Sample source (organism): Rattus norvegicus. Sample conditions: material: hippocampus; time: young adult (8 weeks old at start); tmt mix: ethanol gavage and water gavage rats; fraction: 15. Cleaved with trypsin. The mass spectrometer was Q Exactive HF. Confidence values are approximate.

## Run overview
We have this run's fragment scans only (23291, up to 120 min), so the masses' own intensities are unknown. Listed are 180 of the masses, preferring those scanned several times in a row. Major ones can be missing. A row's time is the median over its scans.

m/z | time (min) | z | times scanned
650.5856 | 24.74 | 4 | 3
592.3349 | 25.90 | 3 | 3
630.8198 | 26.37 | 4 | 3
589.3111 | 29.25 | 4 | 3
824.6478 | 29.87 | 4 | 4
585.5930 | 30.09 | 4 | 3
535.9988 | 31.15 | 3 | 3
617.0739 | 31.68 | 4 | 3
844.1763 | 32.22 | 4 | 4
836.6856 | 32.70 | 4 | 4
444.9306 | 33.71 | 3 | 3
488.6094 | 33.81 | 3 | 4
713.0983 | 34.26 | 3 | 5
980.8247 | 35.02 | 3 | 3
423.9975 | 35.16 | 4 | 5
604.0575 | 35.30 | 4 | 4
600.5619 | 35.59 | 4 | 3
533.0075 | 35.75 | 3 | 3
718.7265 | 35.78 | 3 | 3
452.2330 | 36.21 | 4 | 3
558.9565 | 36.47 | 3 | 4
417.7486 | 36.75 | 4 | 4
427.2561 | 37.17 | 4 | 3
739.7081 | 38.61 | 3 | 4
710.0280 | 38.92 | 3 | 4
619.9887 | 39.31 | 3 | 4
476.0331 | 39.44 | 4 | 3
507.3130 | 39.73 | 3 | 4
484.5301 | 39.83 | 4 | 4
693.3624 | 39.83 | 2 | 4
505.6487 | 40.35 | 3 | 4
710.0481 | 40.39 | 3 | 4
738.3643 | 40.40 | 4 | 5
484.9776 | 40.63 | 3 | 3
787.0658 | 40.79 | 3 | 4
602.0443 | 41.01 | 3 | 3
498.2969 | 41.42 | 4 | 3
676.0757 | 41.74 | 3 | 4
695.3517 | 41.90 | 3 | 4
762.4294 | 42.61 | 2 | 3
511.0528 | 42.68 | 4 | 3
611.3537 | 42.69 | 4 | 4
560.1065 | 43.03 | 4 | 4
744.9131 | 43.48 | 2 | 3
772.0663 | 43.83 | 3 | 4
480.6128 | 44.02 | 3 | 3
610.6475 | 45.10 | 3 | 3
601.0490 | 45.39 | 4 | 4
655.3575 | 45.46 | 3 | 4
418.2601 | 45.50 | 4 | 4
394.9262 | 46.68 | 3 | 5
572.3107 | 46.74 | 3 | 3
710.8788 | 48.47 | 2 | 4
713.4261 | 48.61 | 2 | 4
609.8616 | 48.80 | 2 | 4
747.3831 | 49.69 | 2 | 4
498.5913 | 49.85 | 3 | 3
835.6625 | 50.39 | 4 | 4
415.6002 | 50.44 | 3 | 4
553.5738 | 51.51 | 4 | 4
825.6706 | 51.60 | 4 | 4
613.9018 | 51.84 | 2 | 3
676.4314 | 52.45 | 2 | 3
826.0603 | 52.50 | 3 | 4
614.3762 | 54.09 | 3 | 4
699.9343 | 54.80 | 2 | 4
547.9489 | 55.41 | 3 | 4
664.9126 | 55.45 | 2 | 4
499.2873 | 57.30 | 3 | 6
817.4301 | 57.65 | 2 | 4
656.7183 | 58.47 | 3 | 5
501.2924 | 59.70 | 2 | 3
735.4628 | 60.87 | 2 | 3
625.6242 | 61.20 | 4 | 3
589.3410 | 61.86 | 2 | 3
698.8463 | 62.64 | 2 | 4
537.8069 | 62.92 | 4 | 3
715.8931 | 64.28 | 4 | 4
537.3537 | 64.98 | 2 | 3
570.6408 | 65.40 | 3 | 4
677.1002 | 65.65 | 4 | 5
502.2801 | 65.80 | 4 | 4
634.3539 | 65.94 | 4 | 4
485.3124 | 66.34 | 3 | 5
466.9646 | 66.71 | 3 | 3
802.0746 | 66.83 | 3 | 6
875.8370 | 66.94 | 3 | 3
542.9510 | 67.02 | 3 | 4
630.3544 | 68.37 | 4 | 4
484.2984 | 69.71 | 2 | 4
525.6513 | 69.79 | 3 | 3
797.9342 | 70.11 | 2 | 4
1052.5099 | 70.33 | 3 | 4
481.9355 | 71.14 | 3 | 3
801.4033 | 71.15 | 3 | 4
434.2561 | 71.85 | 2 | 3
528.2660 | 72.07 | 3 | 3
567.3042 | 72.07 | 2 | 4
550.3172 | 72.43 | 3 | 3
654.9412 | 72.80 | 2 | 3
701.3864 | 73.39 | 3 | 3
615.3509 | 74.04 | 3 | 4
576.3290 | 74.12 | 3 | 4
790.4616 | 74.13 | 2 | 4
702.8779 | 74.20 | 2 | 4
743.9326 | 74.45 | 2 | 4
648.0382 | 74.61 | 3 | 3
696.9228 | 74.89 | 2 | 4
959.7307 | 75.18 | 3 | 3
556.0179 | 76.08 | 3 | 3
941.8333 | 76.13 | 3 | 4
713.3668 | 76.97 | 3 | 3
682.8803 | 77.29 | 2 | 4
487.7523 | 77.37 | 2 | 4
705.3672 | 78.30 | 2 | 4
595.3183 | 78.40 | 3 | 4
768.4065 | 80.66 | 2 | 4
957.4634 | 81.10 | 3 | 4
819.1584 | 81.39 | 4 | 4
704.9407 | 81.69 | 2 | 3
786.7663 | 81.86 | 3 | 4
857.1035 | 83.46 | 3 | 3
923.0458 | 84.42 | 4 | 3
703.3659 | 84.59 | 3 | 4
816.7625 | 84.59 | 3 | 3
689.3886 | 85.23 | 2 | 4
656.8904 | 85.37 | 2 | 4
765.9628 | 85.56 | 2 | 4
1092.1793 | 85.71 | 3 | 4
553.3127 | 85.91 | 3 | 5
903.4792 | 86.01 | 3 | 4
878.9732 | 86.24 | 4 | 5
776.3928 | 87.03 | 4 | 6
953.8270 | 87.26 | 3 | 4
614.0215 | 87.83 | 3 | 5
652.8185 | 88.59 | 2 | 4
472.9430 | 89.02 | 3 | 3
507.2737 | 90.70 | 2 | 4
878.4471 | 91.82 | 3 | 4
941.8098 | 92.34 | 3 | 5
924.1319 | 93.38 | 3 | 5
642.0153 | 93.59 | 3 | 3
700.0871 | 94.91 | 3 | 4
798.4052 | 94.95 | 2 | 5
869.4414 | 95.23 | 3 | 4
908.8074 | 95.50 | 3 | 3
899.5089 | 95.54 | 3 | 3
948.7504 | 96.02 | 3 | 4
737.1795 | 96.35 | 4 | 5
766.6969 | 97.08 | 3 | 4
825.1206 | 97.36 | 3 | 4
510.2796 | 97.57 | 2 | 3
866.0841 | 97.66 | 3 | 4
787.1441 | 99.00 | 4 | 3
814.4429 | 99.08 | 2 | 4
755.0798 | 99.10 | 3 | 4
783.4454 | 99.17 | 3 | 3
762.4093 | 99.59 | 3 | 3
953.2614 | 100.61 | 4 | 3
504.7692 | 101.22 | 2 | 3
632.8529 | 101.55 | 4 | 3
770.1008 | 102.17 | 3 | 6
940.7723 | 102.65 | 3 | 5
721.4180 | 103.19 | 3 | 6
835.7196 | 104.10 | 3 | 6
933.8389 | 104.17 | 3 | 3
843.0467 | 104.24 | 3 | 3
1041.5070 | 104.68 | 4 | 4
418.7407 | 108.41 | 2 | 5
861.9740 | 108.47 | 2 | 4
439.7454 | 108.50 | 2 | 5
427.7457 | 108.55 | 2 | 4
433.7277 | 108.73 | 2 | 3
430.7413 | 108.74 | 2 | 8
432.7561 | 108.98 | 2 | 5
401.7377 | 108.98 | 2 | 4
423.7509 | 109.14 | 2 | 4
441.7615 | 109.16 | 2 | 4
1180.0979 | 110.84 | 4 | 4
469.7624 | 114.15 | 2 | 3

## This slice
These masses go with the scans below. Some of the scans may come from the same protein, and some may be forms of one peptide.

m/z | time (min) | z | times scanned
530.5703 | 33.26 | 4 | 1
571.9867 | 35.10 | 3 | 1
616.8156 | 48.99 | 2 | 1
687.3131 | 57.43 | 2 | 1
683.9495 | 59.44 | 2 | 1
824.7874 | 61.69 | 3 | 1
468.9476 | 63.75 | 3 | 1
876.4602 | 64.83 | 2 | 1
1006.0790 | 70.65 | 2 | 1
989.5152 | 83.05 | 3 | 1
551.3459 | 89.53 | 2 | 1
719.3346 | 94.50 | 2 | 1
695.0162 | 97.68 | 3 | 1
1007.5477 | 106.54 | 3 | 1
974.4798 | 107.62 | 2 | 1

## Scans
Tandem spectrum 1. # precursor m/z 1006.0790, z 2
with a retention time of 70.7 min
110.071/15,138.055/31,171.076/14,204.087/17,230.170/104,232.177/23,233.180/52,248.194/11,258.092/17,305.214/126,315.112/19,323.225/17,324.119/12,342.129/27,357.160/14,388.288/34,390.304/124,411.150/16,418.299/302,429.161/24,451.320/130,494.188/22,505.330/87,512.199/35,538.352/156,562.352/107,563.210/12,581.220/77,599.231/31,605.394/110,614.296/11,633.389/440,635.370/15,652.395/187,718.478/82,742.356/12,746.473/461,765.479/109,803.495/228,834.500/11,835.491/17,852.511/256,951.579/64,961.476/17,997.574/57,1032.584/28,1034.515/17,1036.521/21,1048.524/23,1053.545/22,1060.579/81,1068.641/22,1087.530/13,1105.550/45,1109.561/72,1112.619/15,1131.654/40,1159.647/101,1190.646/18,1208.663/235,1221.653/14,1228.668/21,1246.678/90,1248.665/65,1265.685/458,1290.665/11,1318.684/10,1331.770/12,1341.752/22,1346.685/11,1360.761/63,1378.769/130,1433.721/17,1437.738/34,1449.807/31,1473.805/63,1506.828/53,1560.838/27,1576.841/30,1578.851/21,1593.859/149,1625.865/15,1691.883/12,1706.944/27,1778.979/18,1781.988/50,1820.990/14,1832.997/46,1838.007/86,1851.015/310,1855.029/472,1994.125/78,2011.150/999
Peptide call: (tmtpro)-ISGAIGPC(cam)VSLNSK(tmtpro) (99%)
Peak labels: 258.092 internal PC(cam), 305.214 tag ion, 315.112 internal GPC(cam), 357.160 internal PC(cam)V, 390.304 a1, 418.299 b1, 451.320 y1, 505.330 b2, 538.352 y2, 562.352 b3, 605.394 a4, 633.389 b4, 635.370 y3-NH3, 652.395 y3, 718.478 a5, 746.473 b5, 765.479 y4, 803.495 b6, 834.500 y5-H2O, 835.491 y5-NH3, 852.511 y5, 951.579 y6, 997.574 parent-NH3^2, 1032.584 a8, 1060.579 b8, 1131.654 a9, 1159.647 b9, 1190.646 y8-H2O, 1208.663 y8, 1228.668 b10-H2O, 1246.678 b10, 1248.665 y9-NH3, 1265.685 y9, 1341.752 b11-H2O, 1360.761 y10-H2O, 1378.769 y10, 1449.807 y11, 1473.805 b12, 1506.828 y12, 1560.838 b13, 1576.841 y13-NH3, 1593.859 y13, 2011.150 parent

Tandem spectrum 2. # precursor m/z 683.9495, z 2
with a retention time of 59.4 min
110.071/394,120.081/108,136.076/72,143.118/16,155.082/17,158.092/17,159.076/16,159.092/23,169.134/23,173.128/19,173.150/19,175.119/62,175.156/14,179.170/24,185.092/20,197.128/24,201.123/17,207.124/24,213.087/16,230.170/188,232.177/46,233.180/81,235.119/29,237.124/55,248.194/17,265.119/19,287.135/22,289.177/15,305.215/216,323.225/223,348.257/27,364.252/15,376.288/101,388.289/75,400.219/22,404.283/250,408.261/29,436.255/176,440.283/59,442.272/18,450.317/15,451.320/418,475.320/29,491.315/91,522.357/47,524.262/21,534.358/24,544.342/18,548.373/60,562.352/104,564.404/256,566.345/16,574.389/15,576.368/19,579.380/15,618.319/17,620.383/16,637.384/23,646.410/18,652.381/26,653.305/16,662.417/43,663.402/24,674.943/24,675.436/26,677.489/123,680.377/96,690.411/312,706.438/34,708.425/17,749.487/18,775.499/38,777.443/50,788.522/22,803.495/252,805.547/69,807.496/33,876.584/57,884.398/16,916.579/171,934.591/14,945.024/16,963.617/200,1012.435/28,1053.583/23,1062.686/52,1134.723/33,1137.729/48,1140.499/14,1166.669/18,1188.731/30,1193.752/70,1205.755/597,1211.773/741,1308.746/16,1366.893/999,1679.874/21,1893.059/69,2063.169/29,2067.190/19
Peptide call: (tmtpro)-VSAQILK(tmtpro) (99%)
Peak labels: 287.135 internal SAQ, 305.215 tag ion, 376.288 a1, 400.219 internal SAQI, 404.283 b1, 451.320 y1, 491.315 b2, 534.358 a3, 544.342 b3-H2O, 562.352 b3, 564.404 y2, 662.417 a4, 674.943 parent-H2O^2, 675.436 parent-NH3^2, 677.489 y3, 690.411 b4, 775.499 a5, 788.522 y4-NH3, 803.495 b5, 805.547 y4, 876.584 y5, 916.579 b6, 963.617 y6, 1366.893 parent

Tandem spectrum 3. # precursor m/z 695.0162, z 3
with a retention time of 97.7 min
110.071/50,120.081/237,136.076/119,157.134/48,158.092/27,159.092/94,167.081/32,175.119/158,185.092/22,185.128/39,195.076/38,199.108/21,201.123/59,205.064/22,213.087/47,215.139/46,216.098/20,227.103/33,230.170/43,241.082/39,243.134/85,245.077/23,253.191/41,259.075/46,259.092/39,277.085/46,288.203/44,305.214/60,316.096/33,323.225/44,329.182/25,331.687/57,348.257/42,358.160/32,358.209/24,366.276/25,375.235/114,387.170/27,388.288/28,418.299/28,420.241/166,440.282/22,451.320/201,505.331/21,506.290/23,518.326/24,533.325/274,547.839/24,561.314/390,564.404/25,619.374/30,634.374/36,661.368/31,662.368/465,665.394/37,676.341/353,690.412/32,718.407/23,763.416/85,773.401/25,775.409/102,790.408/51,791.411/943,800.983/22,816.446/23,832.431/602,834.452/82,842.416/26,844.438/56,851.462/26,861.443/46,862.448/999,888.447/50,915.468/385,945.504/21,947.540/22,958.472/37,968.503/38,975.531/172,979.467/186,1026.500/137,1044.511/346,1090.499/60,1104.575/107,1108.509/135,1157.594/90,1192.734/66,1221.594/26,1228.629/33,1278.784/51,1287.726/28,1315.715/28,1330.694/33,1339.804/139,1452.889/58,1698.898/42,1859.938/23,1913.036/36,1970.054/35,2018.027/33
Peptide call: (tmtpro)-DLEEALEM(ox)GVDWSLR (99%)
Peak labels: 157.134 internal AL-CO, 158.092 y1-NH3, 159.092 imm W, 175.119 y1, 185.128 internal AL, 201.123 internal SL, 205.064 internal M(ox)G, 215.139 internal LE-CO, 241.082 internal EE-H2O, 243.134 internal LE, 259.075 internal EM(ox)-H2O, 259.092 internal EE, 277.085 internal EM(ox), 288.203 y2, 305.214 tag ion, 358.209 y3-NH3, 375.235 y3, 420.241 b1, 505.331 a2, 533.325 b2, 561.314 y4, 634.374 a3, 662.368 b3, 676.341 y5, 763.416 a4, 773.401 b4-H2O, 775.409 y6, 791.411 b4, 832.431 y7, 834.452 a5, 844.438 b5-H2O, 862.448 b5, 915.468 y8-CH4SO, 947.540 a6, 975.531 b6, 979.467 y8, 1044.511 y9-CH4SO, 1090.499 y9-H2O, 1104.575 b7, 1108.509 y9, 1157.594 y10-CH4SO, 1221.594 y10, 1228.629 y11-CH4SO

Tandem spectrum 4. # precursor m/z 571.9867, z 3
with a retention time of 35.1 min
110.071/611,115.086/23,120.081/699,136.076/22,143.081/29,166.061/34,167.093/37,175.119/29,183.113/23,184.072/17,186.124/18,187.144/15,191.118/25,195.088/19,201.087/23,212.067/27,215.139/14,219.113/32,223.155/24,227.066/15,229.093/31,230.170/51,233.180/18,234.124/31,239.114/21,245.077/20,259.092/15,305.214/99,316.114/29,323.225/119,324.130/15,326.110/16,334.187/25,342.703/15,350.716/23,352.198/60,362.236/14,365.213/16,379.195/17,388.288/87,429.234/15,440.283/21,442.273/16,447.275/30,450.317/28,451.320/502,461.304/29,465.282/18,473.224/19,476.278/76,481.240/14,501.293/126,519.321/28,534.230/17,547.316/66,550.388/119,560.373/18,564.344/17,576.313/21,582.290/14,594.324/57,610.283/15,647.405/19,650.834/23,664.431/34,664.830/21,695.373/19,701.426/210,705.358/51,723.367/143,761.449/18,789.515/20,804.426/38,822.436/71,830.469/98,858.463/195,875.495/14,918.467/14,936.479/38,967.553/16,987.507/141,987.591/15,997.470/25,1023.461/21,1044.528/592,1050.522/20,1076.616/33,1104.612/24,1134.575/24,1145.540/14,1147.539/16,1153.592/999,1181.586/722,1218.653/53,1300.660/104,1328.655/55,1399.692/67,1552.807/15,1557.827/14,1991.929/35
Peptide call: LHTLEEVNNNVK(tmtpro) (99%)
Peak labels: 110.071 imm H, 223.155 a2, 305.214 tag ion, 334.187 b3-H2O, 352.198 b3, 447.275 b4-H2O, 451.320 y1, 465.282 b4, 473.224 internal TLEE, 481.240 internal HTLE, 550.388 y2, 576.313 b5-H2O, 594.324 b5, 647.405 y3-NH3, 664.431 y3, 695.373 a6, 705.358 b6-H2O, 723.367 b6, 761.449 y4-NH3, 804.426 b7-H2O, 822.436 b7, 875.495 y5-NH3, 918.467 b8-H2O, 936.479 b8, 1050.522 b9, 1147.539 b10-NH3

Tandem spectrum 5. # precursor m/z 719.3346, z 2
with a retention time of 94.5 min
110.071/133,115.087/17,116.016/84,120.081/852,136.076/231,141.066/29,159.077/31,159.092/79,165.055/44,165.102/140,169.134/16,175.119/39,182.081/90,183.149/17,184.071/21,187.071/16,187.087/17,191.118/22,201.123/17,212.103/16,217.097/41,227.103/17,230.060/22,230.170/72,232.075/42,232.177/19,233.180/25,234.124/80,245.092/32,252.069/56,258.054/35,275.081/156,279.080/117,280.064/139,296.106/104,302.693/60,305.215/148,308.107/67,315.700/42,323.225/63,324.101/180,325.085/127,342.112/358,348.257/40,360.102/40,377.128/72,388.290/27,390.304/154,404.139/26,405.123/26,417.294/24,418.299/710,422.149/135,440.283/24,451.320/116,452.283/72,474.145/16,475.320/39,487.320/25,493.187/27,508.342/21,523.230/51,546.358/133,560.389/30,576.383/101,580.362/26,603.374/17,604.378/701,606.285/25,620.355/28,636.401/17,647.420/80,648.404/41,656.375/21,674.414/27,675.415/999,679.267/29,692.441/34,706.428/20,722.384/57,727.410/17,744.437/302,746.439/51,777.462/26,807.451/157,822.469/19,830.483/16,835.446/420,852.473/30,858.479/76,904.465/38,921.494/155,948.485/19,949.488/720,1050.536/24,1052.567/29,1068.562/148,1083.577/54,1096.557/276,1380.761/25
Peptide call: (tmtpro)-LWAC(cam)NFC(cam)Y (99%)
Peak labels: 120.081 imm F, 136.076 imm Y, 159.092 imm W, 182.081 y1, 232.075 internal AC(cam), 275.081 internal C(cam)N, 305.215 tag ion, 308.107 internal FC(cam), 324.101 y2-H2O, 342.112 y2, 390.304 a1, 418.299 b1, 422.149 internal C(cam)NF, 493.187 internal AC(cam)NF, 576.383 a2, 604.378 b2, 647.420 a3, 675.415 b3, 807.451 a4, 835.446 b4, 921.494 a5, 949.488 b5, 1068.562 a6, 1096.557 b6

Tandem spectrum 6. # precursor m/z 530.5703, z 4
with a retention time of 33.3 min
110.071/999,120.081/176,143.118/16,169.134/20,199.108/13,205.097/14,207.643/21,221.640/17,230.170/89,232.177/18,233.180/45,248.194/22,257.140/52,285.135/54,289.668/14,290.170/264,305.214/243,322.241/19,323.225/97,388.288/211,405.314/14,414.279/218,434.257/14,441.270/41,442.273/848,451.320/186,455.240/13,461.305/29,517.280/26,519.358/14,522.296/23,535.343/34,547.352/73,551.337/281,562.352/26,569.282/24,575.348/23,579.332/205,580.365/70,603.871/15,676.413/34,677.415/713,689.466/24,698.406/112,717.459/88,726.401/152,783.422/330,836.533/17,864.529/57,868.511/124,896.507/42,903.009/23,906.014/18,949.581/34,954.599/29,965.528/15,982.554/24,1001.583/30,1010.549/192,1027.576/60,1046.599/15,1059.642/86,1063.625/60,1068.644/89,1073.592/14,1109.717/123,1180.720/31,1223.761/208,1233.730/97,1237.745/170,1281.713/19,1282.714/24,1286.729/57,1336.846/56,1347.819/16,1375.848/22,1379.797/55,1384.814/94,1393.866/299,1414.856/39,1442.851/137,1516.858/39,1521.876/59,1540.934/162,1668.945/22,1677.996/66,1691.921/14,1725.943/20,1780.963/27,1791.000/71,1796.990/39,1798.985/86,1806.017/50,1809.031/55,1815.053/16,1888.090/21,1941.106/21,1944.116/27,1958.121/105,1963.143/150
Peptide call: (tmtpro)-HHFGINK(tmtpro)PEK(tmtpro) (99%)
Peak labels: 110.071 imm H, 120.081 imm F, 205.097 internal FG, 221.640 b1^2, 257.140 internal HF-CO, 285.135 internal HF, 290.170 b2^2, 305.214 tag ion, 414.279 a1, 442.273 b1, 451.320 y1, 455.240 internal HFGI, 519.358 internal NK(tmtpro)-CO, 547.352 internal NK(tmtpro), 551.337 a2, 562.352 y2-H2O, 579.332 b2, 580.365 y2, 603.871 y5-NH3^2, 677.415 y3, 698.406 a3, 717.459 internal GINK(tmtpro), 726.401 b3, 783.422 b4, 868.511 a5, 896.507 b5, 982.554 a6, 1010.549 b6, 1109.717 y4, 1223.761 y5, 1336.846 y6, 1375.848 y7-H2O, 1393.866 y7, 1414.856 a7, 1442.851 b7, 1540.934 y8, 1668.945 b9, 1677.996 y9

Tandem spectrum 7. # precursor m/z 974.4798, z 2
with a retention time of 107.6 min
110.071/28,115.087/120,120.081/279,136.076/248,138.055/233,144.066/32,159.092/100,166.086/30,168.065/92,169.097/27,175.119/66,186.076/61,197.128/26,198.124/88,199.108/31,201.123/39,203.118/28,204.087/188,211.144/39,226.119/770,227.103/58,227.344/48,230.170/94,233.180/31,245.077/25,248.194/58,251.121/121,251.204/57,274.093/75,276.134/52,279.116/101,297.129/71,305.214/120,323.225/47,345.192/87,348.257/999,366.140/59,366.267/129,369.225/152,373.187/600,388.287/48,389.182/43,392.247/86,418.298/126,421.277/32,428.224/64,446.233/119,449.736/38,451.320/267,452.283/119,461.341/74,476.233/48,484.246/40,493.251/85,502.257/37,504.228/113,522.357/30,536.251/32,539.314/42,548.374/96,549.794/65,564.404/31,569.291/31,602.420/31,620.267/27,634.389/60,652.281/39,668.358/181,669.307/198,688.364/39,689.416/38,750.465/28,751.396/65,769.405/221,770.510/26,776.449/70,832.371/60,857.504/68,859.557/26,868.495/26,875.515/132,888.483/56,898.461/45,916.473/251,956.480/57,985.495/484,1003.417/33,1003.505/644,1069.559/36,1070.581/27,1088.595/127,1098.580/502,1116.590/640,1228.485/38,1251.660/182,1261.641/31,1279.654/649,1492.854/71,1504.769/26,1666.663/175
Peptide call: (tmtpro)-FSETFSLYPQFMF (99%)
Peak labels: 120.081 imm F, 136.076 imm Y, 166.086 y1, 279.116 y2-H2O, 297.129 y2, 305.214 tag ion, 373.187 internal PQF, 389.182 internal YPQ, 452.283 b1, 504.228 internal PQFM, 536.251 internal YPQF, 539.314 b2, 652.281 y5-NH3, 668.358 b3, 669.307 y5, 751.396 b4-H2O, 769.405 b4, 832.371 y6, 888.483 a5, 898.461 b5-H2O, 916.473 b5, 985.495 b6-H2O, 1003.505 b6, 1088.595 a7, 1098.580 b7-H2O, 1116.590 b7, 1251.660 a8, 1261.641 b8-H2O, 1279.654 b8, 1504.769 b10

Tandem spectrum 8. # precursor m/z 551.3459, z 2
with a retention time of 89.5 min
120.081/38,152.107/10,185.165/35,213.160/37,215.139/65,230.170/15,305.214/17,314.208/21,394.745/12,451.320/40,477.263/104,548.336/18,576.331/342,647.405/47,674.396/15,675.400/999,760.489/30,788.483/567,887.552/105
Peptide call: (tmtpro)-GDVVLVVP (99%)
Peak labels: 185.165 internal VL-CO, 213.160 internal VL, 215.139 y2, 305.214 tag ion, 314.208 y3, 477.263 b2, 548.336 a3, 576.331 b3, 647.405 a4, 675.400 b4, 760.489 a5, 788.483 b5, 887.552 b6

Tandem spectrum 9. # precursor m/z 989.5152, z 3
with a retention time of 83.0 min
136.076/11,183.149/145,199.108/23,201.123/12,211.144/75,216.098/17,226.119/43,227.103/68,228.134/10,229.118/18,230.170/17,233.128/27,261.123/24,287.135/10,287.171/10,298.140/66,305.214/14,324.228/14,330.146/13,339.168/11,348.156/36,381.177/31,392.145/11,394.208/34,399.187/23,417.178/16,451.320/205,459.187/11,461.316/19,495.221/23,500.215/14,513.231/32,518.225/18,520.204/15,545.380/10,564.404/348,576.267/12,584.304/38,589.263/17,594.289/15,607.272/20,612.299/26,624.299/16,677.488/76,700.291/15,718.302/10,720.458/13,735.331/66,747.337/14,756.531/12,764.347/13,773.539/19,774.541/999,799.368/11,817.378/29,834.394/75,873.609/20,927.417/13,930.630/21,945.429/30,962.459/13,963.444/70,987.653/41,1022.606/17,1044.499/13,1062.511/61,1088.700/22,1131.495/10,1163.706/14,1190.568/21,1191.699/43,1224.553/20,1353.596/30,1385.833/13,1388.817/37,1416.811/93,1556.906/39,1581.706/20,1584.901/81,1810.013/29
Peptide call: VEPYSSTAQVQFDEPEATGGVPILK(tmtpro) (99%)
Peak labels: 136.076 imm Y, 183.149 internal PI-CO, 199.108 internal EP-CO, 201.123 a2, 211.144 internal PI, 216.098 internal TGG, 227.103 internal EP, 228.134 internal QV, 229.118 b2, 233.128 internal PY-CO, 261.123 internal PY, 287.135 internal ATGG, 298.140 internal PEA, 305.214 tag ion, 324.228 internal PIL, 330.146 internal PYS-H2O, 348.156 internal PYS, 392.145 internal FDE, 399.187 internal PEAT, 451.320 y1, 513.231 internal PEATGG, 520.204 internal QFDE, 564.404 y2, 576.267 b5, 607.272 internal PYSSTA, 677.488 y3, 756.531 y4-H2O, 764.347 b7, 774.541 y4, 817.378 b8-H2O, 873.609 y5, 930.630 y6, 945.429 b9-H2O, 963.444 b9, 987.653 y7, 1044.499 b10-H2O, 1062.511 b10, 1088.700 y8, 1190.568 b11, 1385.833 y11, 1581.706 b14

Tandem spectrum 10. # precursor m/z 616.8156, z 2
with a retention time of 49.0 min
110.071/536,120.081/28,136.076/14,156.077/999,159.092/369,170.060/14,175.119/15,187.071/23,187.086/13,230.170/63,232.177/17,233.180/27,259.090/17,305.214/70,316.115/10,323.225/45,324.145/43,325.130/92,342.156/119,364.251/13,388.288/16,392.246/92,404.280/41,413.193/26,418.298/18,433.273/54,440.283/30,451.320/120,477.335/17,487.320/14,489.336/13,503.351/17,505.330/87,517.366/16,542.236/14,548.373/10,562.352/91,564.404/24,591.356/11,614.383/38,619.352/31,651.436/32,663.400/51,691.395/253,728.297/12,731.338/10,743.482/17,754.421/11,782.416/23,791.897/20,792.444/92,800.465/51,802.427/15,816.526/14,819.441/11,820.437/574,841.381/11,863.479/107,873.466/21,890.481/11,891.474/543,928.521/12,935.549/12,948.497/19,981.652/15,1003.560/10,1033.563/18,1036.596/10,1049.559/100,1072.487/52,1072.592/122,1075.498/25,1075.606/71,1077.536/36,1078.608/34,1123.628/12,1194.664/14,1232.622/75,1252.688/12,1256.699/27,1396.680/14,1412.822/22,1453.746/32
Peptide call: (tmtpro)-SLGEEAWH (99%)
Peak labels: 110.071 imm H, 156.077 y1, 159.092 imm W, 187.071 internal GE, 305.214 tag ion, 316.115 internal GEE, 324.145 y2-H2O, 342.156 y2, 364.251 a1, 392.246 b1, 413.193 y3, 477.335 a2, 487.320 b2-H2O, 505.330 b2, 542.236 y4, 562.352 b3, 663.400 a4, 691.395 b4, 728.297 y6, 792.444 a5, 802.427 b5-H2O, 820.437 b5, 841.381 y7, 863.479 a6, 873.466 b6-H2O, 891.474 b6, 1232.622 parent

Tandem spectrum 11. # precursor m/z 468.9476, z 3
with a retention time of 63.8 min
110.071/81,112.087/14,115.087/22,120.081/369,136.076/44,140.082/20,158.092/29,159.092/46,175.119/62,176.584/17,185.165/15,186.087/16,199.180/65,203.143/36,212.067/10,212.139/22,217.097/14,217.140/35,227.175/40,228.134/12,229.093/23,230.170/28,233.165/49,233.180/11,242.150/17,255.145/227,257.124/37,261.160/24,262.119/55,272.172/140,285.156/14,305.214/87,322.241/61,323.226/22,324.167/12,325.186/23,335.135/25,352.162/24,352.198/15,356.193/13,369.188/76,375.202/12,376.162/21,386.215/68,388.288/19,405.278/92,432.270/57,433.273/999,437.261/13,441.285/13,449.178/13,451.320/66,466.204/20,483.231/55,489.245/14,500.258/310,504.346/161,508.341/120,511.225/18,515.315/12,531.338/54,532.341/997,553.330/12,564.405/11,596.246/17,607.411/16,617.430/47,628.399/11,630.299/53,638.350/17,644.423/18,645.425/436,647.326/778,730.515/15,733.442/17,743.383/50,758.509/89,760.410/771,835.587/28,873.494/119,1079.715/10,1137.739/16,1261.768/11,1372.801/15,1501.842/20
Peptide call: (tmtpro)-QVLLFNNPR (99%)
Peak labels: 112.087 imm R-NH3, 120.081 imm F, 158.092 y1-NH3, 175.119 y1, 199.180 internal LL-CO, 227.175 internal LL, 229.093 internal NN, 233.165 internal LF-CO, 255.145 y2-NH3, 261.160 internal LF, 262.119 internal FN, 272.172 y2, 305.214 tag ion, 324.167 y5^2, 369.188 y3-NH3, 375.202 internal LFN, 376.162 internal FNN, 386.215 y3, 405.278 a1, 433.273 b1, 483.231 y4-NH3, 489.245 internal LFNN, 500.258 y4, 504.346 a2, 515.315 b2-NH3, 532.341 b2, 617.430 a3, 628.399 b3-NH3, 630.299 y5-NH3, 645.425 b3, 647.326 y5, 730.515 a4, 743.383 y6-NH3, 758.509 b4, 760.410 y6, 873.494 y7

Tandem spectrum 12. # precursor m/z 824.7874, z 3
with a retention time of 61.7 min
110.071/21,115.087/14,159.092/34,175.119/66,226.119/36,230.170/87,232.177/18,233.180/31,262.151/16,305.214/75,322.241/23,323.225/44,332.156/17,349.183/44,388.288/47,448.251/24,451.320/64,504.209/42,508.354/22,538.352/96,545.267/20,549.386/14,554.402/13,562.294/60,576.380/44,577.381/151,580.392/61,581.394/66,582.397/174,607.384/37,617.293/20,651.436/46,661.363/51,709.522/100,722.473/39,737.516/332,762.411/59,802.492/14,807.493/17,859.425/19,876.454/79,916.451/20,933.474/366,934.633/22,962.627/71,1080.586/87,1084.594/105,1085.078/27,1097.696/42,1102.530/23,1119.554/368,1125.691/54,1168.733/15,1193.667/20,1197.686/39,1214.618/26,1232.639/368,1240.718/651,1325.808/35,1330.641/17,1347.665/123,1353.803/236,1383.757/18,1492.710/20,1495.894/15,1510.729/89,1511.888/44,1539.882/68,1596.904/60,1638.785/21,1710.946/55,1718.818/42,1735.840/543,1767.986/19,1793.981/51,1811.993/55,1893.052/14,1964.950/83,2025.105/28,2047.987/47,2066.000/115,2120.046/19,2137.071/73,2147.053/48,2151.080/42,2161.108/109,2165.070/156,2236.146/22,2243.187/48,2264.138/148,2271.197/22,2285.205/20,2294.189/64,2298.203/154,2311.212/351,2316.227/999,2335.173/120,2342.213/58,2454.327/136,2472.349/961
Peptide call: (tmtpro)-K(tmtpro)PQYDIWGNTVNVSSR (99%)
Peak labels: 159.092 imm W, 175.119 y1, 226.119 internal PQ, 262.151 y2, 305.214 tag ion, 332.156 y3-NH3, 349.183 y3, 448.251 y4, 504.209 internal PQYD, 545.267 y5-NH3, 562.294 y5, 617.293 internal PQYDI, 661.363 y6, 709.522 a1, 737.516 b1, 762.411 y7, 859.425 y8-NH3, 876.454 y8, 916.451 y9-NH3, 933.474 y9, 934.633 a3, 962.627 b3, 1097.696 a4, 1102.530 y10-NH3, 1119.554 y10, 1125.691 b4, 1214.618 y11-H2O, 1232.639 y11, 1240.718 b5, 1325.808 a6, 1330.641 y12-NH3, 1347.665 y12, 1353.803 b6, 1492.710 y13-H2O, 1510.729 y13, 1511.888 a7, 1539.882 b7, 1596.904 b8, 1638.785 y14, 1710.946 b9, 1718.818 y15-NH3, 1735.840 y15, 1793.981 b10-H2O, 1811.993 b10, 1893.052 b11-H2O, 2025.105 b12, 2472.349 parent

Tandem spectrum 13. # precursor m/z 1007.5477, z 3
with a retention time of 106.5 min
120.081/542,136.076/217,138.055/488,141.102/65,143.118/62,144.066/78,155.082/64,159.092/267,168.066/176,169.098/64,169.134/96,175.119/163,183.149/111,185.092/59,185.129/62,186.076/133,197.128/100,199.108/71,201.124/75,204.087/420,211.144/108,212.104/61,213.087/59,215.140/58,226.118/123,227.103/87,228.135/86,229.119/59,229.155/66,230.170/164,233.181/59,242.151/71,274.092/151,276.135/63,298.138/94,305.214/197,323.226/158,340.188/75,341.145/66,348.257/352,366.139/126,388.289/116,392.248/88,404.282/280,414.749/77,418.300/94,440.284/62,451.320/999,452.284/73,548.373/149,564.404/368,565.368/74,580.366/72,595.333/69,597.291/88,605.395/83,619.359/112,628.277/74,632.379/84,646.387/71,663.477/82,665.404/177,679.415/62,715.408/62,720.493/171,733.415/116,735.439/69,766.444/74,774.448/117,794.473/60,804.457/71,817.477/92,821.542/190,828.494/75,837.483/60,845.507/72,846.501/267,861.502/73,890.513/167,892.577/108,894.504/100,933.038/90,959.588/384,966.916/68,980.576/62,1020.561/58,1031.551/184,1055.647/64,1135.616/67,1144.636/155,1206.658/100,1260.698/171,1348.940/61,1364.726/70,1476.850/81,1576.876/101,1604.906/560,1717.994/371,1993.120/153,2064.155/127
Peptide call: (tmtpro)-GNVASLIM(ox)TALQGEMEYATGVLK(tmtpro) (98%)
Peak labels: 136.076 imm Y, 305.214 tag ion, 451.320 y1, 564.404 y2, 646.387 b4, 663.477 y3, 715.408 b5-H2O, 720.493 y4, 733.415 b5, 821.542 y5, 828.494 b6-H2O, 846.501 b6, 892.577 y6, 959.588 b7, 1055.647 y7, 1135.616 y18-H2O^2, 1260.698 b10-H2O, 1576.876 b13

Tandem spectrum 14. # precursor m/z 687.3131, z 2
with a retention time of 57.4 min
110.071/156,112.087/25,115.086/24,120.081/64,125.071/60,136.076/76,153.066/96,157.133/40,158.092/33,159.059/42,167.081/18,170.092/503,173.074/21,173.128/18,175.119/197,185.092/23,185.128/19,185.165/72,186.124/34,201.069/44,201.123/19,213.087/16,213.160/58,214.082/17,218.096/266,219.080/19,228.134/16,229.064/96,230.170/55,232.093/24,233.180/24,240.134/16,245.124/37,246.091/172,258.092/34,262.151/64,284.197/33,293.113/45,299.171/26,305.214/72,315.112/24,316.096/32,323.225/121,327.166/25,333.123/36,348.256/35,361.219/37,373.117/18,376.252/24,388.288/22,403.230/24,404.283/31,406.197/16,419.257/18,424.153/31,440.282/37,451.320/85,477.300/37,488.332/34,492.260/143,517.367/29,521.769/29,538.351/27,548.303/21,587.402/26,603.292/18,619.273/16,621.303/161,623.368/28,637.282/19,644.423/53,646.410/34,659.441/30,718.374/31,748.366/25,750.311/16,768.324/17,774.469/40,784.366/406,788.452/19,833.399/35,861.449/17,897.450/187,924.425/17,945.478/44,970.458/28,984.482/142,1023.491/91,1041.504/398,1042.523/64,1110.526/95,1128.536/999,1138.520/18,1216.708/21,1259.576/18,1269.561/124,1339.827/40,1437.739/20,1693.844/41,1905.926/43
Peptide call: none found

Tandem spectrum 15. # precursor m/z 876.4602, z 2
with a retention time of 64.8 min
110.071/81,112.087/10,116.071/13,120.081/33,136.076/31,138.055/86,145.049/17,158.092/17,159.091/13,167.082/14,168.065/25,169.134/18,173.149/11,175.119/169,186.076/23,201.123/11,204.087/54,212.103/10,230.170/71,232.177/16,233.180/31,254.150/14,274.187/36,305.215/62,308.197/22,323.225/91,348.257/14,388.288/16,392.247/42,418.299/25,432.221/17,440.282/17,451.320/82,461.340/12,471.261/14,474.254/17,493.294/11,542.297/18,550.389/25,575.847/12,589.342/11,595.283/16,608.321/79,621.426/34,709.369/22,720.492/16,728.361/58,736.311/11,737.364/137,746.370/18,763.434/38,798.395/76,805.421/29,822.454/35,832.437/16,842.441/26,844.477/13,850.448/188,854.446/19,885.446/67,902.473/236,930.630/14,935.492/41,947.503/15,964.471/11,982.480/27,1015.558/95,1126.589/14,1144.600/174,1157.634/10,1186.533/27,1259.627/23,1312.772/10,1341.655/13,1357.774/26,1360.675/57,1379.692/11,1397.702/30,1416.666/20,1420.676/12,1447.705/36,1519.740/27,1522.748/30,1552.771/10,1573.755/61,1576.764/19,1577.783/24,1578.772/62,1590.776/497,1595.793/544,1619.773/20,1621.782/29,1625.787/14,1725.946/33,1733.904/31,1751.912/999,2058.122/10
Peptide call: (tmtpro)-STDELPPLYAADR (99%)
Peak labels: 112.087 imm R-NH3, 136.076 imm Y, 158.092 y1-NH3, 175.119 y1, 305.215 tag ion, 308.197 internal LPP, 392.247 b1, 432.221 y4, 471.261 internal PPLY, 493.294 b2, 542.297 internal PPLYA, 595.283 y5, 608.321 b3, 709.369 a4, 737.364 b4, 805.421 y7, 822.454 a5, 832.437 b5-H2O, 850.448 b5, 885.446 y8-NH3, 902.473 y8, 947.503 b6, 1015.558 y9, 1126.589 y10-H2O, 1144.600 y10, 1157.634 b8, 1259.627 y11, 1360.675 y12, 1751.912 parent

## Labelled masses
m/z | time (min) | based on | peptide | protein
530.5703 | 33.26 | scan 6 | (tmtpro)-HHFGINK(tmtpro)PEK(tmtpro) | Inpp5f
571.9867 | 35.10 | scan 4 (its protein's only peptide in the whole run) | LHTLEEVNNNVK(tmtpro) | Gga3 (rests on one peptide)
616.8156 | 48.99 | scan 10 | (tmtpro)-SLGEEAWH | Ncam1
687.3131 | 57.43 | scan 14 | unknown | -
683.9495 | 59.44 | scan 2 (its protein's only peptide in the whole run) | (tmtpro)-VSAQILK(tmtpro) | Diaph2 (rests on one peptide)
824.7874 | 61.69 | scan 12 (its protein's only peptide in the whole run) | (tmtpro)-K(tmtpro)PQYDIWGNTVNVSSR | Adcy6 (rests on one peptide)
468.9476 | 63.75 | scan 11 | (tmtpro)-QVLLFNNPR | Inpp5f
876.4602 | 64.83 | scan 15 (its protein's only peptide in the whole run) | (tmtpro)-STDELPPLYAADR | Grp (rests on one peptide)
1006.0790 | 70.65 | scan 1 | (tmtpro)-ISGAIGPC(cam)VSLNSK(tmtpro) | Sec23a
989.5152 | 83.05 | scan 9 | VEPYSSTAQVQFDEPEATGGVPILK(tmtpro) | Ncam1
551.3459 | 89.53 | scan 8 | (tmtpro)-GDVVLVVP | Amph
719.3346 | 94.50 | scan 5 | (tmtpro)-LWAC(cam)NFC(cam)Y | Sec23a
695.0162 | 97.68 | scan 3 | (tmtpro)-DLEEALEM(ox)GVDWSLR | Rtcb
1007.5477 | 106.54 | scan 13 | (tmtpro)-GNVASLIM(ox)TALQGEMEYATGVLK(tmtpro) | Plxna1
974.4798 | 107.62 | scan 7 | (tmtpro)-FSETFSLYPQFMF | Sec23a

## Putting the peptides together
- Scans 1, 5 and 7: 3 peptides of Protein transport protein SEC23 (Sec23a, F7F6X6). These scans cover residues 82-89, 416-429 and 570-582 of its 765 residues.
- Scans 6 and 11: 2 peptides of Inositol polyphosphate-5-phosphatase F (Inpp5f, A0A8I5ZLP4). These scans cover residues 120-129 and 403-411 of its 1140 residues.
- Scans 9 and 10: 2 peptides of Neural cell adhesion molecule 1 (Ncam1, P13596). These scans cover residues 519-543 and 550-557 of its 858 residues.